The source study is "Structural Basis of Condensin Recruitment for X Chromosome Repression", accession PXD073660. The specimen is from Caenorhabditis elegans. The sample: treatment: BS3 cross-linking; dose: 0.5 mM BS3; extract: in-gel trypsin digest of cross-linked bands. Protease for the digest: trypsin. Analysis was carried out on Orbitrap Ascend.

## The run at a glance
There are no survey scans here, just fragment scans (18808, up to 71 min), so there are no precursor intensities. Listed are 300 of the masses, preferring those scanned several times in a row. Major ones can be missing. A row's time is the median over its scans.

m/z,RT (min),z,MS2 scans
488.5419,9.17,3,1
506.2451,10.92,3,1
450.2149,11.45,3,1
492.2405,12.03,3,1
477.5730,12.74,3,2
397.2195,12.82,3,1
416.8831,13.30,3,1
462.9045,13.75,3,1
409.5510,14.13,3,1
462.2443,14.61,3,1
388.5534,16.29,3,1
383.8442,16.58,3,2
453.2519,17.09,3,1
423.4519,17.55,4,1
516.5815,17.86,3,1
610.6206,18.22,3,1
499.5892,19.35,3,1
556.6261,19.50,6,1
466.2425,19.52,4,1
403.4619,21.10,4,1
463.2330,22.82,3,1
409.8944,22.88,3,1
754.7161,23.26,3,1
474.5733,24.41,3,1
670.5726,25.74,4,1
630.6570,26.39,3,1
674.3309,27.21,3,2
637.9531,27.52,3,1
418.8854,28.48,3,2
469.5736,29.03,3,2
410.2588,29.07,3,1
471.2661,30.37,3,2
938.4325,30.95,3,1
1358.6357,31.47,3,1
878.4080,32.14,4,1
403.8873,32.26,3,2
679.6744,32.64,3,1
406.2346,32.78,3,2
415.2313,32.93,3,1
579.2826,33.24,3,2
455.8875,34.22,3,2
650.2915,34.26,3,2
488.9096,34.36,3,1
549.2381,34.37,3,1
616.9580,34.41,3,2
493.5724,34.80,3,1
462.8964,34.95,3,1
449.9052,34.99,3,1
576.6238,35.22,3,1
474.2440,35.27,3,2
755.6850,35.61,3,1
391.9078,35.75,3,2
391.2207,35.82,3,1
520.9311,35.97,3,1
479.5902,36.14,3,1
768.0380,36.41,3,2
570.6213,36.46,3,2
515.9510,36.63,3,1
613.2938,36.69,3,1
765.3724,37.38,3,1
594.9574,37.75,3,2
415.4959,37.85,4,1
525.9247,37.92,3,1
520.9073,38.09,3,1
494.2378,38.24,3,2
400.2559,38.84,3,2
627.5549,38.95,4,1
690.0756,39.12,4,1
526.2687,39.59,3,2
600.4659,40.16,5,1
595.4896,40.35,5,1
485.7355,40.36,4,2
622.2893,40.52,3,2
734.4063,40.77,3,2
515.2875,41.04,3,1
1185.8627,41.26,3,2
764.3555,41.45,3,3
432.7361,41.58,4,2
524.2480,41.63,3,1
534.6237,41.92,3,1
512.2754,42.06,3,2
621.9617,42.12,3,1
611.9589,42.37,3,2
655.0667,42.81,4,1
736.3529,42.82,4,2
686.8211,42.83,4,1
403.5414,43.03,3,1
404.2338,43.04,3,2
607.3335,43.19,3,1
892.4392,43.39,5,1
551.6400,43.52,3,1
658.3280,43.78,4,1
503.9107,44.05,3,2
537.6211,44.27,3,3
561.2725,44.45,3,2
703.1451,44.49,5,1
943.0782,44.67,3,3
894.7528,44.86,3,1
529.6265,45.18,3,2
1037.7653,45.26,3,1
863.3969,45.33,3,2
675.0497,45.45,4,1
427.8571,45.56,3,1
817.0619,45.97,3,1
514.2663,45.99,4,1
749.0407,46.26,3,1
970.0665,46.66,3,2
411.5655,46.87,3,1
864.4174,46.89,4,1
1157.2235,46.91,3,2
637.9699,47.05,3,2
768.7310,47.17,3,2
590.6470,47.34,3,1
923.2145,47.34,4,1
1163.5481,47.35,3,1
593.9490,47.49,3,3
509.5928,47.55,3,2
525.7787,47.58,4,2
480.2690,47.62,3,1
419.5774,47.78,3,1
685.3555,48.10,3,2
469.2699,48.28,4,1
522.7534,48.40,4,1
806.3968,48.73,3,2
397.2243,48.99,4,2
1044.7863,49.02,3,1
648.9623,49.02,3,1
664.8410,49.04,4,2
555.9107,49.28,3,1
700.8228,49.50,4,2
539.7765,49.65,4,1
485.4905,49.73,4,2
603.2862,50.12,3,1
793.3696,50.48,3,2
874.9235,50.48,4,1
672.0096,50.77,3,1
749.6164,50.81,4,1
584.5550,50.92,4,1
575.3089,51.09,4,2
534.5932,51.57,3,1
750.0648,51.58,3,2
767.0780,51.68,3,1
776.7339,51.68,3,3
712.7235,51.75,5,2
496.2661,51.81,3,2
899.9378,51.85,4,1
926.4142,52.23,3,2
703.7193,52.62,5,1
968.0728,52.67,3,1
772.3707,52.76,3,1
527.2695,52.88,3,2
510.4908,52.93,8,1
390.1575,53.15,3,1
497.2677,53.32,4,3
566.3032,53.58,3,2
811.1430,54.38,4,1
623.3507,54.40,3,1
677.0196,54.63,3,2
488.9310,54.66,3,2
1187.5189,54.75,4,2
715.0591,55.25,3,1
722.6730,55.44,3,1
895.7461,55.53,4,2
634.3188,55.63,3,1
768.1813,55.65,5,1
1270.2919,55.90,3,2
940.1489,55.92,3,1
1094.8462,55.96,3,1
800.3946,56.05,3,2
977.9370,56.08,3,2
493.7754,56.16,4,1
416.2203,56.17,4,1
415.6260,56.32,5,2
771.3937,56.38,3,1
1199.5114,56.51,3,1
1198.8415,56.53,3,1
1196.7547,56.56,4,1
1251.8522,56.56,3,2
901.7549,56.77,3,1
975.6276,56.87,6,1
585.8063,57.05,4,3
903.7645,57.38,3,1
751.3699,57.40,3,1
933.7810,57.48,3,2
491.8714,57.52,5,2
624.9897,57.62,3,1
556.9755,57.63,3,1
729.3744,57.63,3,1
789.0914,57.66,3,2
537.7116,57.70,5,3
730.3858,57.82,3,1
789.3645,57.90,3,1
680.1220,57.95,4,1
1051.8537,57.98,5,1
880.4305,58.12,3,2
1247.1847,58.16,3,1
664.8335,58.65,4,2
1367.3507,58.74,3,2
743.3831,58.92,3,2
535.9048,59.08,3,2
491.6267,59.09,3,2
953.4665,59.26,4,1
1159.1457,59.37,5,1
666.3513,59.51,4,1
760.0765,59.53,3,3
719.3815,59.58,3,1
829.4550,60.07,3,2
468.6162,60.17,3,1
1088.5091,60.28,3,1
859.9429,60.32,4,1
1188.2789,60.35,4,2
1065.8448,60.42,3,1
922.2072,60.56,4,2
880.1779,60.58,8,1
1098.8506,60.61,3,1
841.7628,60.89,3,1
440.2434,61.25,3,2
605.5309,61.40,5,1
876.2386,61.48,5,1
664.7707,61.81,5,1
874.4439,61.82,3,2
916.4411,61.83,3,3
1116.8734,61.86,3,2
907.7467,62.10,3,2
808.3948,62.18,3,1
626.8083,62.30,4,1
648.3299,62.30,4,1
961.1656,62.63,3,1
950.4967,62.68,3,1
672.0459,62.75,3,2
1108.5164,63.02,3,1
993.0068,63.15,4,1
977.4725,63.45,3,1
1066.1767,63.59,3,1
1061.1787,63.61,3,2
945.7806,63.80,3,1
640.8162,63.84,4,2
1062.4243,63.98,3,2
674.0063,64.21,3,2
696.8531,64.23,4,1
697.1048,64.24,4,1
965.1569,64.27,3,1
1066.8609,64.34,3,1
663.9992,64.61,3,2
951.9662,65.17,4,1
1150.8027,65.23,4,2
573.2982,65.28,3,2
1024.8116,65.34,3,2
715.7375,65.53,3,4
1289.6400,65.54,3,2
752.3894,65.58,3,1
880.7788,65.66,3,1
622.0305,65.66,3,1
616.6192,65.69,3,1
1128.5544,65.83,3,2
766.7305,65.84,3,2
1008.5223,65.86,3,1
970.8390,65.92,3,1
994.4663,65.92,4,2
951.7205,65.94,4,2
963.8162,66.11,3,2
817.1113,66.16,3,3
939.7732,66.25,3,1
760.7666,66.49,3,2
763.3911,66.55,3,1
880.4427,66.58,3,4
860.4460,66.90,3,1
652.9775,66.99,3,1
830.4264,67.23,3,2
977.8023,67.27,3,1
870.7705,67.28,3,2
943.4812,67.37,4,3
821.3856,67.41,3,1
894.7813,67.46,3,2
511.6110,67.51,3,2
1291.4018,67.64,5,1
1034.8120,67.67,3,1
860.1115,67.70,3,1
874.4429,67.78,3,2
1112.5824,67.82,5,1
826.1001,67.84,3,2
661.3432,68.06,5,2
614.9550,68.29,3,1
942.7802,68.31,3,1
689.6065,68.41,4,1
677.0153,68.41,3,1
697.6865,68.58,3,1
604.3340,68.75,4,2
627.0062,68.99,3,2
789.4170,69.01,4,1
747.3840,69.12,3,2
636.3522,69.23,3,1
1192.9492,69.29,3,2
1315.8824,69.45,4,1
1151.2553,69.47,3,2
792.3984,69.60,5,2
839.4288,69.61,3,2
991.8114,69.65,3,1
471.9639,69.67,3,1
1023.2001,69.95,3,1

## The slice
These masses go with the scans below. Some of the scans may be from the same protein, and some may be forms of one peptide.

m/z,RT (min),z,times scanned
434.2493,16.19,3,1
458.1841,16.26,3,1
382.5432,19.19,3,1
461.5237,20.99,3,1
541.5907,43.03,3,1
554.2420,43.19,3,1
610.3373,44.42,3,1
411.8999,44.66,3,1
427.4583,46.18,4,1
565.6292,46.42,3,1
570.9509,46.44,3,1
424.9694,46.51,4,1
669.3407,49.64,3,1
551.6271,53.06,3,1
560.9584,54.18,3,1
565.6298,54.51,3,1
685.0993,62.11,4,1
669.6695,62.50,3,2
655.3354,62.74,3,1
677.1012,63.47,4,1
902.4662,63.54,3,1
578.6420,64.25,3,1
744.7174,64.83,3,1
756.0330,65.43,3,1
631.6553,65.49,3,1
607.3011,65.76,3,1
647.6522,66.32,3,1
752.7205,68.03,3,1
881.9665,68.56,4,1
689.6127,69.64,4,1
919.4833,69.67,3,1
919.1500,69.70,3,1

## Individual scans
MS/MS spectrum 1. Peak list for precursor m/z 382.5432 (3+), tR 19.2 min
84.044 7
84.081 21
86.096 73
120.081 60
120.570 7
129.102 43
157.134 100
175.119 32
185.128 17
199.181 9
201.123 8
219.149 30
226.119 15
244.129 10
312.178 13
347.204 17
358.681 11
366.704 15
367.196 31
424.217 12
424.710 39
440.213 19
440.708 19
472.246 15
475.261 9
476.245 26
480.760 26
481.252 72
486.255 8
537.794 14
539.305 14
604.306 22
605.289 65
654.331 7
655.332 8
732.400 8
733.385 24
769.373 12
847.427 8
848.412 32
Interpreted peaks:
y1+ +R 175.119
y3+ +TA 347.204
y4+ +Q(+0.98) 476.245
y5+ +E 605.289
y6+ +K 733.385
y6++ 367.196
y7+ +D 848.412
y7++ 424.710
y8++ +L 481.252
y9++ +L 537.794
b2+ +AL 185.128
b9++ 486.255
y6-NH3++ 358.681
y8-H2O++ 472.246
a2+ 157.134
internal DK 244.129
imm. E-H2O 84.044
imm. K-NH3 84.081
imm. L/I 86.096
Best match: ALLDKEQ(+0.98)TAR (prob. 0.95)

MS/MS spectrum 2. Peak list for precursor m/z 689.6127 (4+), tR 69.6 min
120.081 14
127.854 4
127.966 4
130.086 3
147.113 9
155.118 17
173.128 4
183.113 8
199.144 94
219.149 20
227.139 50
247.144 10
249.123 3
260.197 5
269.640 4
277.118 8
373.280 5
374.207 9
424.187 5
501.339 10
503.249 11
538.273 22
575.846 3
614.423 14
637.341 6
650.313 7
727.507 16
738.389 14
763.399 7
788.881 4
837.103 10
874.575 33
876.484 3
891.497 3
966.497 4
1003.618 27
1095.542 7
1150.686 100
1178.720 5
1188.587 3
Interpreted peaks:
y4+ 538.273
y4++ 269.640
y5+ +V 637.341
y6+ +T 738.389
y8+ +EV 966.497
y9+ +E 1095.542
y21+++ 837.103
b2+ +VF 247.144
a2+ 219.149
imm. F 120.081
Best match: VFLDEIDVRLSM(+15.99)IIEEVTVPEHR (prob. 0.90)

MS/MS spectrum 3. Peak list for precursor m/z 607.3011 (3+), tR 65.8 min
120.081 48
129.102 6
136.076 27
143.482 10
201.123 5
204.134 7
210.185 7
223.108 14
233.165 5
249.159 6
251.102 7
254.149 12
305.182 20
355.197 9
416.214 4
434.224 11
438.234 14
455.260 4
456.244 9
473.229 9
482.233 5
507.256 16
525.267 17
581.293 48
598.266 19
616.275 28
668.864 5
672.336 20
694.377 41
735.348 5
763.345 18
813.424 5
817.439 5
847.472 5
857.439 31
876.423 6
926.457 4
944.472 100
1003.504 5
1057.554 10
Interpreted peaks:
y2+ +GK 204.134
y3+ +T 305.182
y4+ +E 434.224
y5+ +F 581.293
y6+ +I 694.377
y7+ +Y 857.439
y8+ +S 944.472
y9+ +I 1057.554
b2+ +(+26.02)-IN 254.149
b3+ +T 355.197
b4+ +T 456.244
b5+ +C(+57.02) 616.275
b6+ +F 763.345
b7+ +I 876.423
y1-H2O+ 129.102
y4-H2O+ 416.214
y8-H2O+ 926.457
b4-H2O+ 438.234
b5-H2O+ 598.266
a6+ 735.348
internal IS 201.123
internal SY-CO 223.108
internal SY 251.102
imm. F 120.081
imm. Y 136.076
Best match: (+26.02)-INTTC(+57.02)FISYIFETGK (prob. 0.90)

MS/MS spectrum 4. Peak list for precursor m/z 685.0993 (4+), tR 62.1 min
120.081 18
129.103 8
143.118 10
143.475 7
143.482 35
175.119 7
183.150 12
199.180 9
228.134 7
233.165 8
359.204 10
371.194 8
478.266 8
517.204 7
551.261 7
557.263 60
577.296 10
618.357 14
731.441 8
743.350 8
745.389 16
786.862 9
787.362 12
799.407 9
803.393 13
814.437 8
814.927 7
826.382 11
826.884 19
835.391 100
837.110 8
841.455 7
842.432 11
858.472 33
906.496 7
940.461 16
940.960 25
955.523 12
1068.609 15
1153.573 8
Interpreted peaks:
y1+ +R 175.119
y3+ +SP 359.204
y7+ 842.432
y10+ +PVD 1153.573
y10++ 577.296
y12++ +NW(+31.99) 743.350
y13++ +S 786.862
y14++ +P 835.391
y14+++ 557.263
y16++ +PI 940.461
b3+ +GLG 228.134
b7+ 745.389
b8+ +I 858.472
b9+ +P 955.523
b10+ +I 1068.609
y14-CH4SO++ 803.393
y14-H2O++ 826.382
y14-NH3++ 826.884
a2+ 143.118
internal LQE 371.194
internal PSNW(+31.99) 517.204
imm. F 120.081
y13++ M+1 787.362
y16++ M+1 940.960
Best match: GLGFLQEIPIPSNW(+31.99)PVDAM(+15.99)KHSPR (prob. 0.35); other (prob. 0.65)

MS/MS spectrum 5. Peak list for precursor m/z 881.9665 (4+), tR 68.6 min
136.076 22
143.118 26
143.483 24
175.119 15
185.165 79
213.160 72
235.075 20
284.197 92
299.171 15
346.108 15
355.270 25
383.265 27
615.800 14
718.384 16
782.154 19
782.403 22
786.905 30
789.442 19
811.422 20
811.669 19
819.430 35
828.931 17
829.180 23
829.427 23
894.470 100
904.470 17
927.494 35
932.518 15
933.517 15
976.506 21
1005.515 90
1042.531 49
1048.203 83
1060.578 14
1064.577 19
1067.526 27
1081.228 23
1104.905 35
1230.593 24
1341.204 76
Interpreted peaks:
y1+ +R 175.119
y6+ 789.442
y7+ +D 904.470
y8+ +Y 1067.526
y9+ +Y 1230.593
y9++ 615.800
y22++ 1341.204
y22+++ 894.470
y23+++ +V 927.494
y24+++ +M(+15.99) 976.506
y25+++ +S 1005.515
y26+++ +Q 1048.203
y27+++ +V 1081.228
y28+++ +A 1104.905
y28++++ 828.931
b2+ +LV 213.160
b3+ +A 284.197
b4+ +V 383.265
b15-NH3++ 819.430
b17-NH3++ 932.518
a2+ 185.165
a4+ 355.270
internal SM(+15.99) 235.075
internal AVQ 299.171
imm. Y 136.076
y28++++ M+1 829.180
y28++++ M+2 829.427
Best match: LVAVQSM(+15.99)VPLETDVRLLSDIVYYDKC(+57.02)LNVR (prob. 0.90)

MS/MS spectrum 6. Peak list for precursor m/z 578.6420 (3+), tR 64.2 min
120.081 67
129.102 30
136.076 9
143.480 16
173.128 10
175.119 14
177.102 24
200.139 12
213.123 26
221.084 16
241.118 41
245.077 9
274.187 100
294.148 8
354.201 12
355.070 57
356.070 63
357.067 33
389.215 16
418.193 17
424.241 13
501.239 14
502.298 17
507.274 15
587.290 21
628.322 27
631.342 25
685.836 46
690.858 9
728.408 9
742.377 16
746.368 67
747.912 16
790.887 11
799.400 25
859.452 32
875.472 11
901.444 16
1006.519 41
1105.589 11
Interpreted peaks:
y1+ +R 175.119
y2+ +V 274.187
y3+ +D 389.215
y4+ +I 502.298
y5+ +E 631.342
y6+ +D 746.368
y7+ +L 859.452
y8+ +F 1006.519
y9+ +V 1105.589
y11++ +M(+15.99)K 690.858
b2+ +(+26.02)-VD 241.118
b3+ +L 354.201
b4+ +M(+15.99) 501.239
b6+ +KV 728.408
b7+ +F 875.472
a2+ 213.123
internal DE 245.077
imm. F 120.081
Best match: (+26.02)-VDLM(+15.99)KVFLDEIDVR (prob. 0.90)

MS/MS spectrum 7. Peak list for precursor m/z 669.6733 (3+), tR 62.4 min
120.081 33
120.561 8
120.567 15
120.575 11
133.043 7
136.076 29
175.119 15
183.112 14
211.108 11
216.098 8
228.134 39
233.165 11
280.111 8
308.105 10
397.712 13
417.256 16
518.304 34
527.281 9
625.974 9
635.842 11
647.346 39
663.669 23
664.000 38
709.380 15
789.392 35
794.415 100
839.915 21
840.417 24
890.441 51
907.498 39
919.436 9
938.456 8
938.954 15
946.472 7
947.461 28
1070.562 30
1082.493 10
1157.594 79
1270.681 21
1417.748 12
Interpreted peaks:
y1+ +R 175.119
y3+ +GK(+57.02) 417.256
y4+ +T 518.304
y5+ +E 647.346
y6+ +F 794.415
y6++ 397.712
y7+ +I 907.498
y8+ +Y 1070.562
y9+ +S 1157.594
y10+ +I 1270.681
y10++ 635.842
y11+ +F 1417.748
y11++ 709.380
y12++ +C(+57.02) 789.392
y13++ +T 839.915
y14++ +T 890.441
y15++ +N 947.461
b2+ +IN 228.134
y15-H2O++ 938.456
y15-NH3++ 938.954
b2-NH3+ 211.108
b8-H2O+ 919.436
b9-H2O+ 1082.493
precursor-H2O+++ 663.669
precursor-NH3+++ 664.000
internal NT 216.098
internal C(+57.02)F-CO 280.111
internal C(+57.02)F 308.105
imm. F 120.081
imm. C(cam) 133.043
imm. Y 136.076
y13++ M+1 840.417
Best match: INTTC(+57.02)FISYIFETGK(+57.02)R (prob. 0.75); other (prob. 0.25)

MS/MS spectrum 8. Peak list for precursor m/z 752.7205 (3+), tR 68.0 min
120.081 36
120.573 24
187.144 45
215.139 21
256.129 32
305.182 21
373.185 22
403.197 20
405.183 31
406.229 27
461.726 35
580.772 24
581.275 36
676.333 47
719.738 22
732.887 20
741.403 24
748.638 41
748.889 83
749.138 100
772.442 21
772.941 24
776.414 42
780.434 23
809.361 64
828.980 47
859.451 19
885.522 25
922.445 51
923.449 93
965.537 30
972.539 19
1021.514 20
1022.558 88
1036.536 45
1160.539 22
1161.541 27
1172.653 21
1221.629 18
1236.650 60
Interpreted peaks:
y6+ 676.333
y10+ 1160.539
y10++ 580.772
b3+ +(+27.99)-GLG 256.129
b4+ +F 403.197
imm. F 120.081
y10+ M+1 1161.541
Best match: (+27.99)-GLGFLQEIPIPSNWPVDAM(+15.99)K (prob. 0.35); other (prob. 0.65)

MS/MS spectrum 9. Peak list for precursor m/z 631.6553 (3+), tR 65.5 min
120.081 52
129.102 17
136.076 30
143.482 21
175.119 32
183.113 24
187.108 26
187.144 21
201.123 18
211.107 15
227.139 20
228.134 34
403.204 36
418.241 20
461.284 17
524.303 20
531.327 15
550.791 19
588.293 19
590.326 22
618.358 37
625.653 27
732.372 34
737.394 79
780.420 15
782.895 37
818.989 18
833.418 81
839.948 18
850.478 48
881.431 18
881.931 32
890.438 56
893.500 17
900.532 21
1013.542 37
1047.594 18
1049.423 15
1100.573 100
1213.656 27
Interpreted peaks:
y1+ +R 175.119
y4+ +TGK 461.284
y5+ +E 590.326
y6+ +F 737.394
y7+ +I 850.478
y8+ +Y 1013.542
y9+ +S 1100.573
y9++ 550.791
y10+ +I 1213.656
y12++ +CF 732.372
y13++ +T 782.895
y14++ +T 833.418
y15++ +N 890.438
b2+ +IN 228.134
y15-H2O++ 881.431
y15-NH3++ 881.931
b2-NH3+ 211.107
precursor-H2O+++ 625.653
internal IS-H2O 183.113
internal IS 201.123
imm. F 120.081
imm. Y 136.076
Best match: INTTCFISYIFETGKR (prob. 0.99)

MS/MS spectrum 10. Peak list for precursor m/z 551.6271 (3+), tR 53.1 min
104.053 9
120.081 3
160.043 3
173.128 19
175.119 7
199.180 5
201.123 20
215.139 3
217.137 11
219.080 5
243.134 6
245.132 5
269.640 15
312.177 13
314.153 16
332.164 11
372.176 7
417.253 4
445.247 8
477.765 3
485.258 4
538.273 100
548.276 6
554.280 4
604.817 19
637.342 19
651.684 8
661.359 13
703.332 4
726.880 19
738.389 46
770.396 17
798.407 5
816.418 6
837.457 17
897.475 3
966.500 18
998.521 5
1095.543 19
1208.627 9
Compared with scan 2, this peptide measures about 1102.56 Da lighter. Recurring here: scan 2's y4+, y4++, y5+, y6+, y8+ and y9+.
Interpreted peaks:
y1+ +R 175.119
y2+ +H 312.177
y4+ +PE 538.273
y4++ 269.640
y5+ +V 637.342
y6+ +T 738.389
y7+ +V 837.457
y8+ +E 966.500
y9+ +E 1095.543
y9++ 548.276
y10+ +I 1208.627
y10++ 604.817
y11++ +I 661.359
y12++ +M 726.880
y13++ +S 770.396
b2+ +LS 201.123
b3+ +M 332.164
b4+ +I 445.247
b7+ +IEE 816.418
b3-H2O+ 314.153
b7-H2O+ 798.407
b8-H2O+ 897.475
b9-H2O+ 998.521
a2+ 173.128
a4+ 417.253
internal IE-CO 215.139
internal MI-CO 217.137
internal SM 219.080
internal IE 243.134
internal MI 245.132
internal IEE 372.176
internal IIEE 485.258
imm. M 104.053
Best match: LSMIIEEVTVPEHR (prob. 0.99)

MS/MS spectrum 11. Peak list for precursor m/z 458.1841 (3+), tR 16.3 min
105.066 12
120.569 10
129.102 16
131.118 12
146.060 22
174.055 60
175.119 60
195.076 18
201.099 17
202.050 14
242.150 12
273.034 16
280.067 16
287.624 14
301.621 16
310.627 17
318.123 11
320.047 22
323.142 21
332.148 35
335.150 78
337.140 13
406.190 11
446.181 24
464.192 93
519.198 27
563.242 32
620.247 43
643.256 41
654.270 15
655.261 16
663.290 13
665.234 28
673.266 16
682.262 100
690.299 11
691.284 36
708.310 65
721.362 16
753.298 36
Interpreted peaks:
y1+ +R 175.119
y2+ +C(+57.02) 335.150
y3+ +E 464.192
y4+ +W(+31.99) 682.262
y5+ +A 753.298
y8++ +RDT 563.242
y9++ +C(+57.02) 643.256
b4+ 519.198
b5+ +T 620.247
b5++ 310.627
b6+ +A 691.284
y2-NH3+ 318.123
y3-H2O+ 446.181
y4-NH3+ 665.234
b5-H2O++ 301.621
b6-H2O+ 673.266
b6-H2O++ 337.140
a6+ 663.290
Best match: SC(+57.02)RDTAW(+31.99)EC(+57.02)R (prob. 0.90)

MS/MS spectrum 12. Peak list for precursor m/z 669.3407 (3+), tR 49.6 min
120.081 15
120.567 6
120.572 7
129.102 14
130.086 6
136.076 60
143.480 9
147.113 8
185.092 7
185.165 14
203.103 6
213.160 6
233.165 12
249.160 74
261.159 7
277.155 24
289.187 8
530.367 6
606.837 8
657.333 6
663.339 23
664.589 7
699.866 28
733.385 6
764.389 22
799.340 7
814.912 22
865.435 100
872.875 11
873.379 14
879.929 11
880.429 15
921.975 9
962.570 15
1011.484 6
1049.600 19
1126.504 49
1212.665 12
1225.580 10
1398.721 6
Interpreted peaks:
y1+ +K 147.113
y3+ +AA 289.187
y5+ +KI 530.367
y9+ 962.570
y10+ +S 1049.600
y11+ +Y 1212.665
y11++ 606.837
y13+ +GE 1398.721
y13++ 699.866
y14++ +E 764.389
y15++ +T 814.912
y16++ +T 865.435
y17++ +L 921.975
b2+ +YL 277.155
y1-H2O+ 129.102
y1-NH3+ 130.086
a2+ 249.160
precursor-H2O+++ 663.339
internal TT-H2O 185.092
internal TT 203.103
imm. F 120.081
imm. Y 136.076
Best match: YLTTEGEYSGFEVKIAAK (prob. 0.99)

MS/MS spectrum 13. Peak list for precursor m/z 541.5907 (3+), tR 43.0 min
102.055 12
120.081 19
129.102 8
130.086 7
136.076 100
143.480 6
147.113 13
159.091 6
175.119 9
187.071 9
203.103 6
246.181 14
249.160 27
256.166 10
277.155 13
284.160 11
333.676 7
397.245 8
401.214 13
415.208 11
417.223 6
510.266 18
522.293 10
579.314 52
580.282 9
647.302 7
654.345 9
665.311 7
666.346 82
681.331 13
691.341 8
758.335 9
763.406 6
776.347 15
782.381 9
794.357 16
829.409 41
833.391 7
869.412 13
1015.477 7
Against scan 12, the neutral mass is about 383.25 Da lighter. Shared peaks include that scan's b2+ and y1+. Moved by the same mass, divided by the ion's charge: that scan's y9+ to 579.314 (y5+ here), y10+ to 666.346 (y6+ here), y11+ to 829.409 (y7+ here), y11++ to 415.208 (y7++ here), y13+ to 1015.477 (y9+ here).
Interpreted peaks:
y1+ +K 147.113
y2+ +V 246.181
y4+ +FE 522.293
y5+ +G 579.314
y6+ +S 666.346
y6++ 333.676
y7+ +Y 829.409
y7++ 415.208
y9+ +GE 1015.477
b2+ +YL 277.155
b6+ 665.311
b7+ +E 794.357
y1-H2O+ 129.102
y1-NH3+ 130.086
b6-H2O+ 647.302
b7-H2O+ 776.347
a2+ 249.160
internal EG 187.071
internal TT 203.103
imm. E 102.055
imm. F 120.081
imm. Y 136.076
Best match: YLTTEGEYSGFEVK (prob. 0.99)

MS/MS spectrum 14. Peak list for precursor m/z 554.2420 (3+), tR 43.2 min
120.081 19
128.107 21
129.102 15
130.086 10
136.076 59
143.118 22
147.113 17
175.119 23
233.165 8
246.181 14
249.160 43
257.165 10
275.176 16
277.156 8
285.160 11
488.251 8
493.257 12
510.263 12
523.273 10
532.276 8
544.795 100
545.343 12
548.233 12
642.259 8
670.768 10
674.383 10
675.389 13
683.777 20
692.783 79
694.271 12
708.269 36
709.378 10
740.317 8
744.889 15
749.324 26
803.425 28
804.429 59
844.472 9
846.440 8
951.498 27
Interpreted peaks:
y1+ +K 147.113
y2+ +V 246.181
y11++ 642.259
y12++ +T 692.783
y13++ +L 749.324
b2+ +YL 277.156
y1-H2O+ 129.102
y1-NH3+ 130.086
y12-H2O++ 683.777
y13-H2O++ 740.317
a2+ 249.160
precursor-H2O+++ 548.233
imm. F 120.081
imm. Y 136.076
Best match: YLTTEGEYSGFEVK and a potassium ion in place of a proton (+37.956 Da), position not fixed by the fragments (prob. 0.40); other (prob. 0.60)

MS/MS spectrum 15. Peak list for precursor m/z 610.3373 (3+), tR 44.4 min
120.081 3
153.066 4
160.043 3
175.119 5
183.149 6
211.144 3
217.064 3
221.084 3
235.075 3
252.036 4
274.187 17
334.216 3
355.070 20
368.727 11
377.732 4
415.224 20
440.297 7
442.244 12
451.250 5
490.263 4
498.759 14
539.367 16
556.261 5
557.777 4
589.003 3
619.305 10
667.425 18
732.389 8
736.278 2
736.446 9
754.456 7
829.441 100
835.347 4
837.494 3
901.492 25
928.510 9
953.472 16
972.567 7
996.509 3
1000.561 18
Interpreted peaks:
y1+ +R 175.119
y2+ +V 274.187
y4+ +TD 490.263
y5+ +E 619.305
y6+ +L 732.389
y7+ +P 829.441
y7++ 415.224
y8+ +V 928.510
b4+ 440.297
b5+ +V 539.367
b6+ +Q 667.425
b6++ 334.216
b7+ +S 754.456
b7++ 377.732
b8+ +M(+15.99) 901.492
b8++ 451.250
b9+ +V 1000.561
b7-H2O+ 736.446
b7-H2O++ 368.727
b8-CH4SO+ 837.494
b8-H2O++ 442.244
a9+ 972.567
precursor-CH4SO+++ 589.003
internal PL-CO 183.149
internal PL 211.144
internal SM(+15.99)-H2O 217.064
internal SM(+15.99) 235.075
internal PLETD 556.261
Best match: RLVAVQSM(+15.99)VPLETDVR (prob. 0.99)

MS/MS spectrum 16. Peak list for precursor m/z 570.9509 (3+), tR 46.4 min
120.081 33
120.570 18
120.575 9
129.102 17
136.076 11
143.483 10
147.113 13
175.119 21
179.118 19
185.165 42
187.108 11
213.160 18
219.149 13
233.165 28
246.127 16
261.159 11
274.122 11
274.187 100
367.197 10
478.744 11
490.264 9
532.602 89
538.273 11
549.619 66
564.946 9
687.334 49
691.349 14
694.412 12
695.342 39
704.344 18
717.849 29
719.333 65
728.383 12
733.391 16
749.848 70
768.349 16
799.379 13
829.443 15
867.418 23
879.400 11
Interpreted peaks: nothing assigned
Best match: no peptide assigned

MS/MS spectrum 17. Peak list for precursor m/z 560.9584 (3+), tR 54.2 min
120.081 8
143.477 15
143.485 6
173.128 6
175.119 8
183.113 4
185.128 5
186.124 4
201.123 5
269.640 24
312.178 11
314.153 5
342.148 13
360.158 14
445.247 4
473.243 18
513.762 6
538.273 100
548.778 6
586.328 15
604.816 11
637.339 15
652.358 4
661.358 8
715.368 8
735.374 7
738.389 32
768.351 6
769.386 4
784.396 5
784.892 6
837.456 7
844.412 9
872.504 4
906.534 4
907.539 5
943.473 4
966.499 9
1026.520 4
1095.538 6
Interpreted peaks:
y1+ +R 175.119
y2+ +H 312.178
y4+ +PE 538.273
y4++ 269.640
y5+ +V 637.339
y6+ +T 738.389
y7+ +V 837.456
y8+ +E 966.499
y9+ +E 1095.538
y10++ +I 604.816
y11++ +I 661.358
b3+ +(+27.99)-LSM 360.158
b4+ +I 473.243
b5+ +I 586.328
b6+ +E 715.368
b7+ +E 844.412
b8+ +V 943.473
y11-H2O++ 652.358
b3-H2O+ 342.148
b9-H2O+ 1026.520
a2+ 201.123
a4+ 445.247
Best match: (+27.99)-LSMIIEEVTVPEHR (prob. 0.40); LS(+27.99)MIIEEVTVPEHR (prob. 0.15); other (prob. 0.45)

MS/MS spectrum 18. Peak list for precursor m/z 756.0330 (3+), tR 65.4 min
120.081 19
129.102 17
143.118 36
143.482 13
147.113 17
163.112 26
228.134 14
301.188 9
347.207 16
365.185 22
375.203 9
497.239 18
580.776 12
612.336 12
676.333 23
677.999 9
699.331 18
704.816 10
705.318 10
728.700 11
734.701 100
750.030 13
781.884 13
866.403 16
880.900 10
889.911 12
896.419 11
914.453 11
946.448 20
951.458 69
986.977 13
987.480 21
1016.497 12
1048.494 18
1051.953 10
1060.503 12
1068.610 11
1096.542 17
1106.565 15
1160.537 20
Interpreted peaks:
y1+ +K 147.113
y3+ +AM(+15.99) 365.185
y6+ +PVD 676.333
y10+ 1160.537
y10++ 580.776
y15++ 889.911
y16++ +L 946.448
y18++ +GF 1048.494
y18+++ 699.331
b3+ +GLG 228.134
b4+ +F 375.203
b8+ 896.419
b10+ +PI 1106.565
y1-H2O+ 129.102
y3-CH4SO+ 301.188
y6-CH4SO+ 612.336
y10-CH4SO+ 1096.542
y15-H2O++ 880.900
y16-CH4SO++ 914.453
y18-CH4SO++ 1016.497
a2+ 143.118
a4+ 347.207
precursor-CH4SO+++ 734.701
precursor-H2O+++ 750.030
imm. F 120.081
Best match: GLGFLQEIPIPSNWPVDAM(+15.99)K, carrying a calcium ion in place of two protons (+37.947 Da) at an undetermined site (prob. 0.40); other (prob. 0.60)

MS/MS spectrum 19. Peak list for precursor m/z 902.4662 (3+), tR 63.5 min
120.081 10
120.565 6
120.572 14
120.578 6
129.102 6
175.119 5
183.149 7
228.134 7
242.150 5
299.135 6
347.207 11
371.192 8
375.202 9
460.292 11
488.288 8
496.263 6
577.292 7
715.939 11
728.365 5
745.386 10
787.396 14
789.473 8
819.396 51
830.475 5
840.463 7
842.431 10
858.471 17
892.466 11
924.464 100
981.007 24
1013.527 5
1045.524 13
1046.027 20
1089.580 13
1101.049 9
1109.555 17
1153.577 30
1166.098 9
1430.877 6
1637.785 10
Interpreted peaks:
y1+ +R 175.119
y4+ +HSP 496.263
y7+ +AM(+15.99)K 842.431
y10+ +PVD 1153.577
y10++ 577.292
y14+ 1637.785
y14++ 819.396
y16++ +PI 924.464
y17++ +I 981.007
y18++ +E 1045.524
y19++ +Q 1109.555
y20++ +L 1166.098
b3+ +GLG 228.134
b4+ +F 375.202
b5+ +L 488.288
b7+ +QE 745.386
b8+ +I 858.471
y10-CH4SO+ 1089.580
y14-CH4SO++ 787.396
y16-CH4SO++ 892.466
y18-CH4SO++ 1013.527
y19-NH3++ 1101.049
b7-NH3+ 728.365
b8-H2O+ 840.463
a4+ 347.207
a5+ 460.292
a8+ 830.475
internal LQ 242.150
internal PSN 299.135
internal LQE 371.192
imm. F 120.081
y18++ M+1 1046.027
Best match: GLGFLQEIPIPSNWPVDAM(+15.99)KHSPR (prob. 0.90)

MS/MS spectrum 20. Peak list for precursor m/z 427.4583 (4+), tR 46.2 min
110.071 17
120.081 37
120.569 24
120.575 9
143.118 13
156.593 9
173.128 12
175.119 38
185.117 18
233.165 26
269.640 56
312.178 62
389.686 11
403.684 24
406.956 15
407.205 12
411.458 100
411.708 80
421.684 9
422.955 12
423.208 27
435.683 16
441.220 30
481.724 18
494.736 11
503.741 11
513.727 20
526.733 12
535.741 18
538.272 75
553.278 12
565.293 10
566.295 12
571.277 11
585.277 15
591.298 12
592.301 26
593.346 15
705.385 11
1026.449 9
Interpreted peaks:
y1+ +R 175.119
y2+ +H 312.178
y2++ 156.593
y3+ +E 441.220
y4+ +P 538.272
y4++ 269.640
y3-H2O+ 423.208
a2+ 173.128
precursor-CH4SO++++ 411.458
precursor-H2O++++ 422.955
imm. H 110.071
precursor-CH4SO++++ M+1 411.708
Best match: LSM(+15.99)IIEEVTVPEHR and a calcium ion in place of two protons (+37.947 Da), position not fixed by the fragments (prob. 0.40); other (prob. 0.60)

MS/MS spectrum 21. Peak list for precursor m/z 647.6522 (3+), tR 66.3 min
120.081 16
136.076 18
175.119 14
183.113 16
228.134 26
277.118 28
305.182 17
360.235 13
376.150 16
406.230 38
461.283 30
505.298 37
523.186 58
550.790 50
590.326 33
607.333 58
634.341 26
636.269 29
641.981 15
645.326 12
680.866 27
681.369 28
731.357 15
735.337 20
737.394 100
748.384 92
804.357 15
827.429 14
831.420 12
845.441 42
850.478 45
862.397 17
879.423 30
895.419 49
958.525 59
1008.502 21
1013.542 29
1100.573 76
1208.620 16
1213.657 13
Against scan 9, the neutral mass is about 47.99 Da heavier. Recurring here: scan 9's y4+, y5+, y6+, y7+, y8+, y9+, y9++ and y10+.
Interpreted peaks:
y1+ +R 175.119
y3+ +GK 360.235
y4+ +T 461.283
y5+ +E 590.326
y6+ +F 737.394
y7+ +I 850.478
y8+ +Y 1013.542
y9+ +S 1100.573
y9++ 550.790
y10+ +I 1213.657
y10++ 607.333
y11++ +F 680.866
b2+ +IN 228.134
precursor-NH3+++ 641.981
internal FE 277.118
imm. F 120.081
imm. Y 136.076
y11++ M+1 681.369
Best match: INTTC(+47.98)FISYIFETGKR (prob. 0.85); other (prob. 0.15)

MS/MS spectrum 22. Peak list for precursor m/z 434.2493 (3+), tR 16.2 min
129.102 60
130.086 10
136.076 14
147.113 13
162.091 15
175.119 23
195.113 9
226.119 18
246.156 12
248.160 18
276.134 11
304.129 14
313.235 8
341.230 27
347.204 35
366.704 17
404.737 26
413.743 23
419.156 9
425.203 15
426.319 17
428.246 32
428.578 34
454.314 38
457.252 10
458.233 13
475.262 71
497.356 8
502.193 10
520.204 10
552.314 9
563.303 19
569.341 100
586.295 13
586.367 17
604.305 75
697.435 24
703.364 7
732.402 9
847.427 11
Interpreted peaks:
y1+ +R 175.119
y2+ +A 246.156
y3+ +T 347.204
y4+ +Q 475.262
y5+ +E 604.305
y6+ +K 732.402
y6++ 366.704
y7+ +D 847.427
b3+ +RAL 341.230
b4+ +L 454.314
b5+ +D 569.341
b6+ +K 697.435
b7++ +E 413.743
y4-H2O+ 457.252
y4-NH3+ 458.233
y5-H2O+ 586.295
b5-NH3+ 552.314
b7-H2O++ 404.737
a3+ 313.235
a4+ 426.319
precursor-H2O+++ 428.246
precursor-NH3+++ 428.578
Best match: RALLDKEQTAR (prob. 0.99)

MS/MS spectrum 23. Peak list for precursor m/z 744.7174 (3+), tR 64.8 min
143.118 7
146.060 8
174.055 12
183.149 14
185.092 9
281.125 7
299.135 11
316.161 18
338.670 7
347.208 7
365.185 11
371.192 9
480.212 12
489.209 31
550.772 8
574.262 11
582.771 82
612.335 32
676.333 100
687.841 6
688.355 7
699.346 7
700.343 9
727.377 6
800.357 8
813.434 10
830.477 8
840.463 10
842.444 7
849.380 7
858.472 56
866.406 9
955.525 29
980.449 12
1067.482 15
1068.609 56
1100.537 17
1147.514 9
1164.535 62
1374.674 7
Interpreted peaks:
y3+ +AM(+15.99)K 365.185
y4+ +D 480.212
y6+ +PV 676.333
y6++ 338.670
y7+ +W(+3.99) 866.406
y8+ +N 980.449
y9+ +S 1067.482
y10+ +P 1164.535
y10++ 582.771
y12+ +PI 1374.674
y12++ 687.841
b8+ 858.472
b9+ +P 955.525
b10+ +I 1068.609
y6-CH4SO+ 612.335
y7-NH3+ 849.380
y10-CH4SO+ 1100.537
y10-NH3+ 1147.514
y10-CH4SO++ 550.772
y10-NH3++ 574.262
b7-H2O+ 727.377
b8-H2O+ 840.463
a2+ 143.118
a8+ 830.477
internal PS 185.092
internal PSN-H2O 281.125
internal PSN 299.135
internal LQE 371.192
internal PSNW(+3.99) 489.209
internal PIPSNW(+3.99) 699.346
Best match: GLGFLQEIPIPSNW(+3.99)PVDAM(+15.99)K (prob. 0.40); other (prob. 0.60)

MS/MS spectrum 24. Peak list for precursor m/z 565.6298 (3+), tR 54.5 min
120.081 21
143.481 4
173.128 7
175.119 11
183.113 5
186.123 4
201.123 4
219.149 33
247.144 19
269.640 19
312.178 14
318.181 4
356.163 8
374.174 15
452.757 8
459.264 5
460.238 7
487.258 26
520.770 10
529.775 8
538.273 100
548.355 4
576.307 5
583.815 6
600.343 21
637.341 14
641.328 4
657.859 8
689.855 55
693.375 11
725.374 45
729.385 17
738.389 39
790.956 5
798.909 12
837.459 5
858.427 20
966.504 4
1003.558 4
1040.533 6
Relative to scan 10, this peptide measures about 42.01 Da heavier. Shared peaks include that scan's y1+, y2+, y4+, y4++, y5+, y6+, y7+ and y8+. Shifted by that mass: that scan's b3+ to 374.174, b4+ to 487.258, b7+ to 858.427.
Interpreted peaks:
y1+ +R 175.119
y2+ +H 312.178
y4+ +PE 538.273
y4++ 269.640
y5+ +V 637.341
y6+ +T 738.389
y7+ +V 837.459
y8+ +E 966.504
b3+ +(+26.02)-LSM(+15.99) 374.174
b4+ +I 487.258
b5+ +I 600.343
b6+ +E 729.385
b7+ +E 858.427
b3-H2O+ 356.163
b9-H2O+ 1040.533
a4+ 459.264
internal VT-CO 173.128
internal VT-H2O 183.113
internal VT 201.123
Best match: (+26.02)-LSM(+15.99)IIEEVTVPEHR (prob. 0.90)

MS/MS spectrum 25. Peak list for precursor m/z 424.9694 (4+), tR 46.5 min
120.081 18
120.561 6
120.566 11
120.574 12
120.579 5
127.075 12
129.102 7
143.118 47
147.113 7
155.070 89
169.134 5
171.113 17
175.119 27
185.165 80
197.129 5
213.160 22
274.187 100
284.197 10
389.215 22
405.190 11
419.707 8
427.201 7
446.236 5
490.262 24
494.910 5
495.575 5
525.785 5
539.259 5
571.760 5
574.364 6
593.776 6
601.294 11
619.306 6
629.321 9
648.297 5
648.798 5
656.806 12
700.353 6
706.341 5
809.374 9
Relative to scan 15, this peptide measures about 132.14 Da lighter. The peaks in common include scan 15's y1+, y2+ and y4+.
Interpreted peaks:
y1+ +R 175.119
y2+ +V 274.187
y3+ +D 389.215
y4+ +T 490.262
y7++ +PLE(+23.96) 427.201
y10++ +SM(+15.99)V 593.776
b2+ +LV 213.160
b3+ +A 284.197
y11-H2O++ 648.798
a2+ 185.165
internal VA-CO 143.118
internal VP-CO 169.134
internal VA 171.113
internal VP 197.129
Best match: LVAVQSM(+15.99)VPLETDVR plus an aluminium ion in place of three protons (+23.958 Da), site not determined (prob. 0.90)

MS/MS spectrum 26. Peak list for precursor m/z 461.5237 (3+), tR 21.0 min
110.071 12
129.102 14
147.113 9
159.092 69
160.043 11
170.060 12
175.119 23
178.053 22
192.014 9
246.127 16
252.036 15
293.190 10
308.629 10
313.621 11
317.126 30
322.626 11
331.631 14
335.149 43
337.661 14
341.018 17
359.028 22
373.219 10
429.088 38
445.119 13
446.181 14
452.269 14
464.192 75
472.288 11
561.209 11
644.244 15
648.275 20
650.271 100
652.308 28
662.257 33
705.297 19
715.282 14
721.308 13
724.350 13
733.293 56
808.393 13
Relative to scan 11, the neutral mass is about 10.02 Da heavier. The peaks in common include that scan's y1+, y2+ and y3+.
Interpreted peaks:
y1+ +R 175.119
y2+ +C(+57.02) 335.149
y3+ +E 464.192
y4+ +W 650.271
y5+ +A 721.308
b3+ +(+42.01)-SC(+57.02)R 446.181
b4+ +D 561.209
b5+ +T 662.257
b5++ 331.631
b6+ +A 733.293
y4-NH3++ 317.126
b5-H2O+ 644.244
b5-H2O++ 322.626
b6-H2O+ 715.282
a6+ 705.297
imm. W 159.092
Best match: (+42.01)-SC(+57.02)RDTAWEC(+57.02)R (prob. 0.85); other (prob. 0.15)

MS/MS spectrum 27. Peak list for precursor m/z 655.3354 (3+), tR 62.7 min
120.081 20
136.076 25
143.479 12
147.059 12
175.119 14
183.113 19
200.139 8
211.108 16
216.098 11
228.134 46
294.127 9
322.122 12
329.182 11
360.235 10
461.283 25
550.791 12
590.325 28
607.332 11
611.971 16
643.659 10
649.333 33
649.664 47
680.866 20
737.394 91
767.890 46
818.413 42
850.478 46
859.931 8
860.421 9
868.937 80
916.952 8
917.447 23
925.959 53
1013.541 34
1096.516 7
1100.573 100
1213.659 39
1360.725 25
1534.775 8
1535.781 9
Compared with scan 9, the neutral mass is about 71.04 Da heavier. Recurring here: scan 9's y4+, y5+, y6+, y7+, y8+, y9+, y9++ and y10+. Moved by the same mass, divided by the ion's charge: scan 9's y12++ to 767.890, y13++ to 818.413, y14++ to 868.937, y15++ to 925.959.
Interpreted peaks:
y1+ +R 175.119
y3+ +GK 360.235
y4+ +T 461.283
y5+ +E 590.325
y6+ +F 737.394
y7+ +I 850.478
y8+ +Y 1013.541
y9+ +S 1100.573
y9++ 550.791
y10+ +I 1213.659
y10++ 607.332
y11+ +F 1360.725
y11++ 680.866
y12+ +C(+71.04) 1534.775
y12++ 767.890
y13++ +T 818.413
y14++ +T 868.937
y15++ +N 925.959
b2+ +IN 228.134
b3+ +T 329.182
y14-H2O++ 859.931
y14-NH3++ 860.421
y15-H2O++ 916.952
y15-NH3++ 917.447
b2-NH3+ 211.108
b9-H2O+ 1096.516
a2+ 200.139
precursor-H2O+++ 649.333
precursor-NH3+++ 649.664
internal NT 216.098
internal C(+71.04)F-CO 294.127
internal C(+71.04)F 322.122
imm. F 120.081
imm. Y 136.076
y12+ M+1 1535.781
Best match: INTTC(+71.04)FISYIFETGKR (prob. 0.90)

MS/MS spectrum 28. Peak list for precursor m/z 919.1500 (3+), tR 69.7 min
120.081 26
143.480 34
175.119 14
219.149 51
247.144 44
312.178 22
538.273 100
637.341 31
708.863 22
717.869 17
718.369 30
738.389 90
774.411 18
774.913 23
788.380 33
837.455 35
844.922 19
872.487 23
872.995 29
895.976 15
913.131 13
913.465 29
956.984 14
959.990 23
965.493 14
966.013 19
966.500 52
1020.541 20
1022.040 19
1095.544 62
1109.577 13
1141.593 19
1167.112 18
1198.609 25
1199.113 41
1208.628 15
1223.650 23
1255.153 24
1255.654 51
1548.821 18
Same neutral mass as scan 2, at another charge and at about the same time. Shared peaks include that scan's b2+, y4+, y5+, y6+, y8+ and y9+.
Interpreted peaks:
y1+ +R 175.119
y2+ +H 312.178
y4+ +PE 538.273
y5+ +V 637.341
y6+ +T 738.389
y7+ +V 837.455
y8+ +E 966.500
y9+ +E 1095.544
y10+ +I 1208.628
y20++ 1198.609
y21++ +L 1255.153
b2+ +VF 247.144
b12++ 717.869
b13++ +I 774.411
b16++ +IEE 959.990
b19++ +VTV 1109.577
b12-H2O++ 708.863
a2+ 219.149
precursor-NH3+++ 913.465
imm. F 120.081
b13++ M+1 774.913
y20++ M+1 1199.113
y21++ M+1 1255.654
Best match: VFLDEIDVRLSM(+15.99)IIEEVTVPEHR (prob. 0.99)

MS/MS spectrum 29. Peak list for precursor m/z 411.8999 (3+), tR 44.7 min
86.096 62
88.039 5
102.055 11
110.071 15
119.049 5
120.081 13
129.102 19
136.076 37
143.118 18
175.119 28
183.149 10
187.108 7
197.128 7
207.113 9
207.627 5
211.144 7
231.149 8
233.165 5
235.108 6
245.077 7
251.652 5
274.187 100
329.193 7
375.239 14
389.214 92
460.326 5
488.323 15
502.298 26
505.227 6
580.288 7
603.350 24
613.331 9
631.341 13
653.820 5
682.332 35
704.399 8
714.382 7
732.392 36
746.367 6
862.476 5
Compared with scan 6, the neutral mass is about 500.23 Da lighter. Recurring here: that scan's y1+, y2+, y3+, y4+, y5+ and y6+. Moved by the same mass: that scan's b7+ to 375.239 (b3+ here).
Interpreted peaks:
y1+ +R 175.119
y2+ +V 274.187
y3+ +D 389.214
y4+ +I 502.298
y4++ 251.652
y5+ +E 631.341
y6+ +D 746.367
b3+ +KVF 375.239
b4+ +L 488.323
b5+ +D 603.350
b6+ +E 732.392
y5-H2O+ 613.331
b2-NH3+ 211.144
b6-H2O+ 714.382
a4+ 460.326
a6+ 704.399
internal DE 245.077
internal FLDE 505.227
imm. L/I 86.096
imm. D 88.039
imm. E 102.055
imm. F 120.081
Best match: KVFLDEIDVR (prob. 0.99)

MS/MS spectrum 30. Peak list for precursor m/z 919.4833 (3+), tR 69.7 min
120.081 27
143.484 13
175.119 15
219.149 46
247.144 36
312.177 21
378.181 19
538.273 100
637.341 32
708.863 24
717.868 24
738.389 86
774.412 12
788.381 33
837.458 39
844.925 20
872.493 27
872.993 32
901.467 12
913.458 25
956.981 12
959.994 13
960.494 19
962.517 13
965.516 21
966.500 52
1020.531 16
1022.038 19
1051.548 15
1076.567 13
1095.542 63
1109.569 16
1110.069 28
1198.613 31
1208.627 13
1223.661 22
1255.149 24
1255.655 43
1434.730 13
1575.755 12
Interpreted peaks:
y1+ +R 175.119
y2+ +H 312.177
y4+ +PE 538.273
y5+ +V 637.341
y6+ +T 738.389
y7+ +V 837.458
y8+ +E 966.500
y9+ +E 1095.542
y10+ +I 1208.627
y16++ 962.517
y18++ +ID 1076.567
y20++ +DE 1198.613
y21++ +L 1255.149
b2+ +VF 247.144
b12+ 1434.730
b12++ 717.868
b13++ +I 774.412
b16++ +IEE 959.994
b12-H2O++ 708.863
b18-NH3++ 1051.548
a2+ 219.149
imm. F 120.081
b16++ M+1 960.494
y21++ M+1 1255.655
Best match: VFLDEIDVRLSM(+15.99)IIEEVTVPEHR via the M+1 peak (prob. 0.99)

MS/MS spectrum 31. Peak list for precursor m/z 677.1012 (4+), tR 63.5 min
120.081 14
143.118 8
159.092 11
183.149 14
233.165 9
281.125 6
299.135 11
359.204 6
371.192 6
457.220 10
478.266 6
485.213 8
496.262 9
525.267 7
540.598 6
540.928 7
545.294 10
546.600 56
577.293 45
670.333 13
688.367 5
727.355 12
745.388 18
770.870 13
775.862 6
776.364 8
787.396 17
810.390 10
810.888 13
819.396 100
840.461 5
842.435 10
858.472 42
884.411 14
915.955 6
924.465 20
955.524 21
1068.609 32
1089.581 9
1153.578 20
The same neutral mass as scan 19, in a different charge state and at about the same time. The peaks in common include scan 19's b7+, b8+, y4+, y7+, y10+, y10++, y14++ and y16++.
Interpreted peaks:
y3+ +SPR 359.204
y4+ +H 496.262
y7+ +AM(+15.99)K 842.435
y10+ +PVD 1153.578
y10++ 577.293
y11++ +W 670.333
y12++ +N 727.355
y13++ +S 770.870
y14++ +P 819.396
y14+++ 546.600
y16++ +PI 924.465
b7+ 745.388
b8+ +I 858.472
b9+ +P 955.524
b10+ +I 1068.609
y10-CH4SO+ 1089.581
y10-CH4SO++ 545.294
y14-CH4SO++ 787.396
y14-H2O++ 810.390
y14-NH3++ 810.888
y16-NH3++ 915.955
b8-H2O+ 840.461
a2+ 143.118
internal PSN-H2O 281.125
internal PSN 299.135
internal LQE 371.192
internal PSNW 485.213
imm. F 120.081
imm. W 159.092
Best match: GLGFLQEIPIPSNWPVDAM(+15.99)KHSPR (prob. 0.90)

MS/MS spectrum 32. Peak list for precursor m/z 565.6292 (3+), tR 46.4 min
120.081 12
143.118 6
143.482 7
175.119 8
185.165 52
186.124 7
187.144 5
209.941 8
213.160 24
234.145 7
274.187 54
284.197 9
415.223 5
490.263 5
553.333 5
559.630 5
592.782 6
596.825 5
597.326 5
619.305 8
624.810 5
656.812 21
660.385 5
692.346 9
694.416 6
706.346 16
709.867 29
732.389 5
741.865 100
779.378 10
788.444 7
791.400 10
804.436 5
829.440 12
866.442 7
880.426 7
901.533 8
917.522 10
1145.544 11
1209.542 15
Interpreted peaks: nothing assigned
Best match: no peptide assigned

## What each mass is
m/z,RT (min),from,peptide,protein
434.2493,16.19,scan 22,RALLDKEQTAR,capg-1
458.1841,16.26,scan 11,SC(+57.02)RDTAW(+31.99)EC(+57.02)R,capg-1
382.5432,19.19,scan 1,ALLDKEQ(+0.98)TAR,capg-1
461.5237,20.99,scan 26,(+42.01)-SC(+57.02)RDTAWEC(+57.02)R,capg-1
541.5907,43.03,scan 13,YLTTEGEYSGFEVK,capg-1
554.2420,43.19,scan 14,YLTTEGEYSGFEVK with a potassium ion in place of a proton (+37.956 Da) (unlocalised) (only a guess),"capg-1, if the peptide is right"
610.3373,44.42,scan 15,RLVAVQSM(+15.99)VPLETDVR,capg-1
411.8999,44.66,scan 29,KVFLDEIDVR,capg-1
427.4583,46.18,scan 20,"LSM(+15.99)IIEEVTVPEHR, carrying a calcium ion in place of two protons (+37.947 Da) at an undetermined site (only a guess)","capg-1, if the peptide is right"
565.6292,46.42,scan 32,unassigned,-
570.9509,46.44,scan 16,unassigned,-
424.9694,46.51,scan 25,"LVAVQSM(+15.99)VPLETDVR plus an aluminium ion in place of three protons (+23.958 Da), site not determined",capg-1
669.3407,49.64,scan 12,YLTTEGEYSGFEVKIAAK,capg-1
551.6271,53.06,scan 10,LSMIIEEVTVPEHR,capg-1
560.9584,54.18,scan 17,(+27.99)-LSMIIEEVTVPEHR (only a guess),"capg-1, if the peptide is right"
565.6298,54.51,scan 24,(+26.02)-LSM(+15.99)IIEEVTVPEHR,capg-1
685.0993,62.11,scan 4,GLGFLQEIPIPSNW(+31.99)PVDAM(+15.99)KHSPR (only a guess),"capg-1, if the peptide is right"
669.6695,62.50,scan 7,INTTC(+57.02)FISYIFETGK(+57.02)R (uncertain),"capg-1, if the peptide is right"
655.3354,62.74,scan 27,INTTC(+71.04)FISYIFETGKR,capg-1
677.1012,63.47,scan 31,GLGFLQEIPIPSNWPVDAM(+15.99)KHSPR,capg-1
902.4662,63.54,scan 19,GLGFLQEIPIPSNWPVDAM(+15.99)KHSPR,capg-1
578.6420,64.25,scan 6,(+26.02)-VDLM(+15.99)KVFLDEIDVR,capg-1
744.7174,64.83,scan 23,GLGFLQEIPIPSNW(+3.99)PVDAM(+15.99)K (only a guess),"capg-1, if the peptide is right"
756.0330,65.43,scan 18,GLGFLQEIPIPSNWPVDAM(+15.99)K + a calcium ion in place of two protons (+37.947 Da) (site open) (only a guess),"capg-1, if the peptide is right"
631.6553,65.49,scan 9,INTTCFISYIFETGKR,capg-1
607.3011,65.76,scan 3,(+26.02)-INTTC(+57.02)FISYIFETGK,capg-1
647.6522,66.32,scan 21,INTTC(+47.98)FISYIFETGKR,capg-1
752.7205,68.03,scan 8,(+27.99)-GLGFLQEIPIPSNWPVDAM(+15.99)K (only a guess),"capg-1, if the peptide is right"
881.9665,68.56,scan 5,LVAVQSM(+15.99)VPLETDVRLLSDIVYYDKC(+57.02)LNVR,capg-1
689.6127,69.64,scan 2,VFLDEIDVRLSM(+15.99)IIEEVTVPEHR,capg-1
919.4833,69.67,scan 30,VFLDEIDVRLSM(+15.99)IIEEVTVPEHR via the M+1 peak,capg-1
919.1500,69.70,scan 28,VFLDEIDVRLSM(+15.99)IIEEVTVPEHR,capg-1

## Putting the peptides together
- Scans 1, 2, 3, 5, 6, 9, 10, 11, 12, 13, 15, 19, 21, 22, 24, 25, 26, 27, 28, 29, 30 and 31: 15 peptides of Condensin complex subunit capg-1 (capg-1, G5EFJ4). These scans cover residues 126-153, 197-230, 237-247, 253-276 and 282-321 of its 1153 residues. Scans 4, 7, 8, 14, 17, 18, 20 and 23 may belong here too.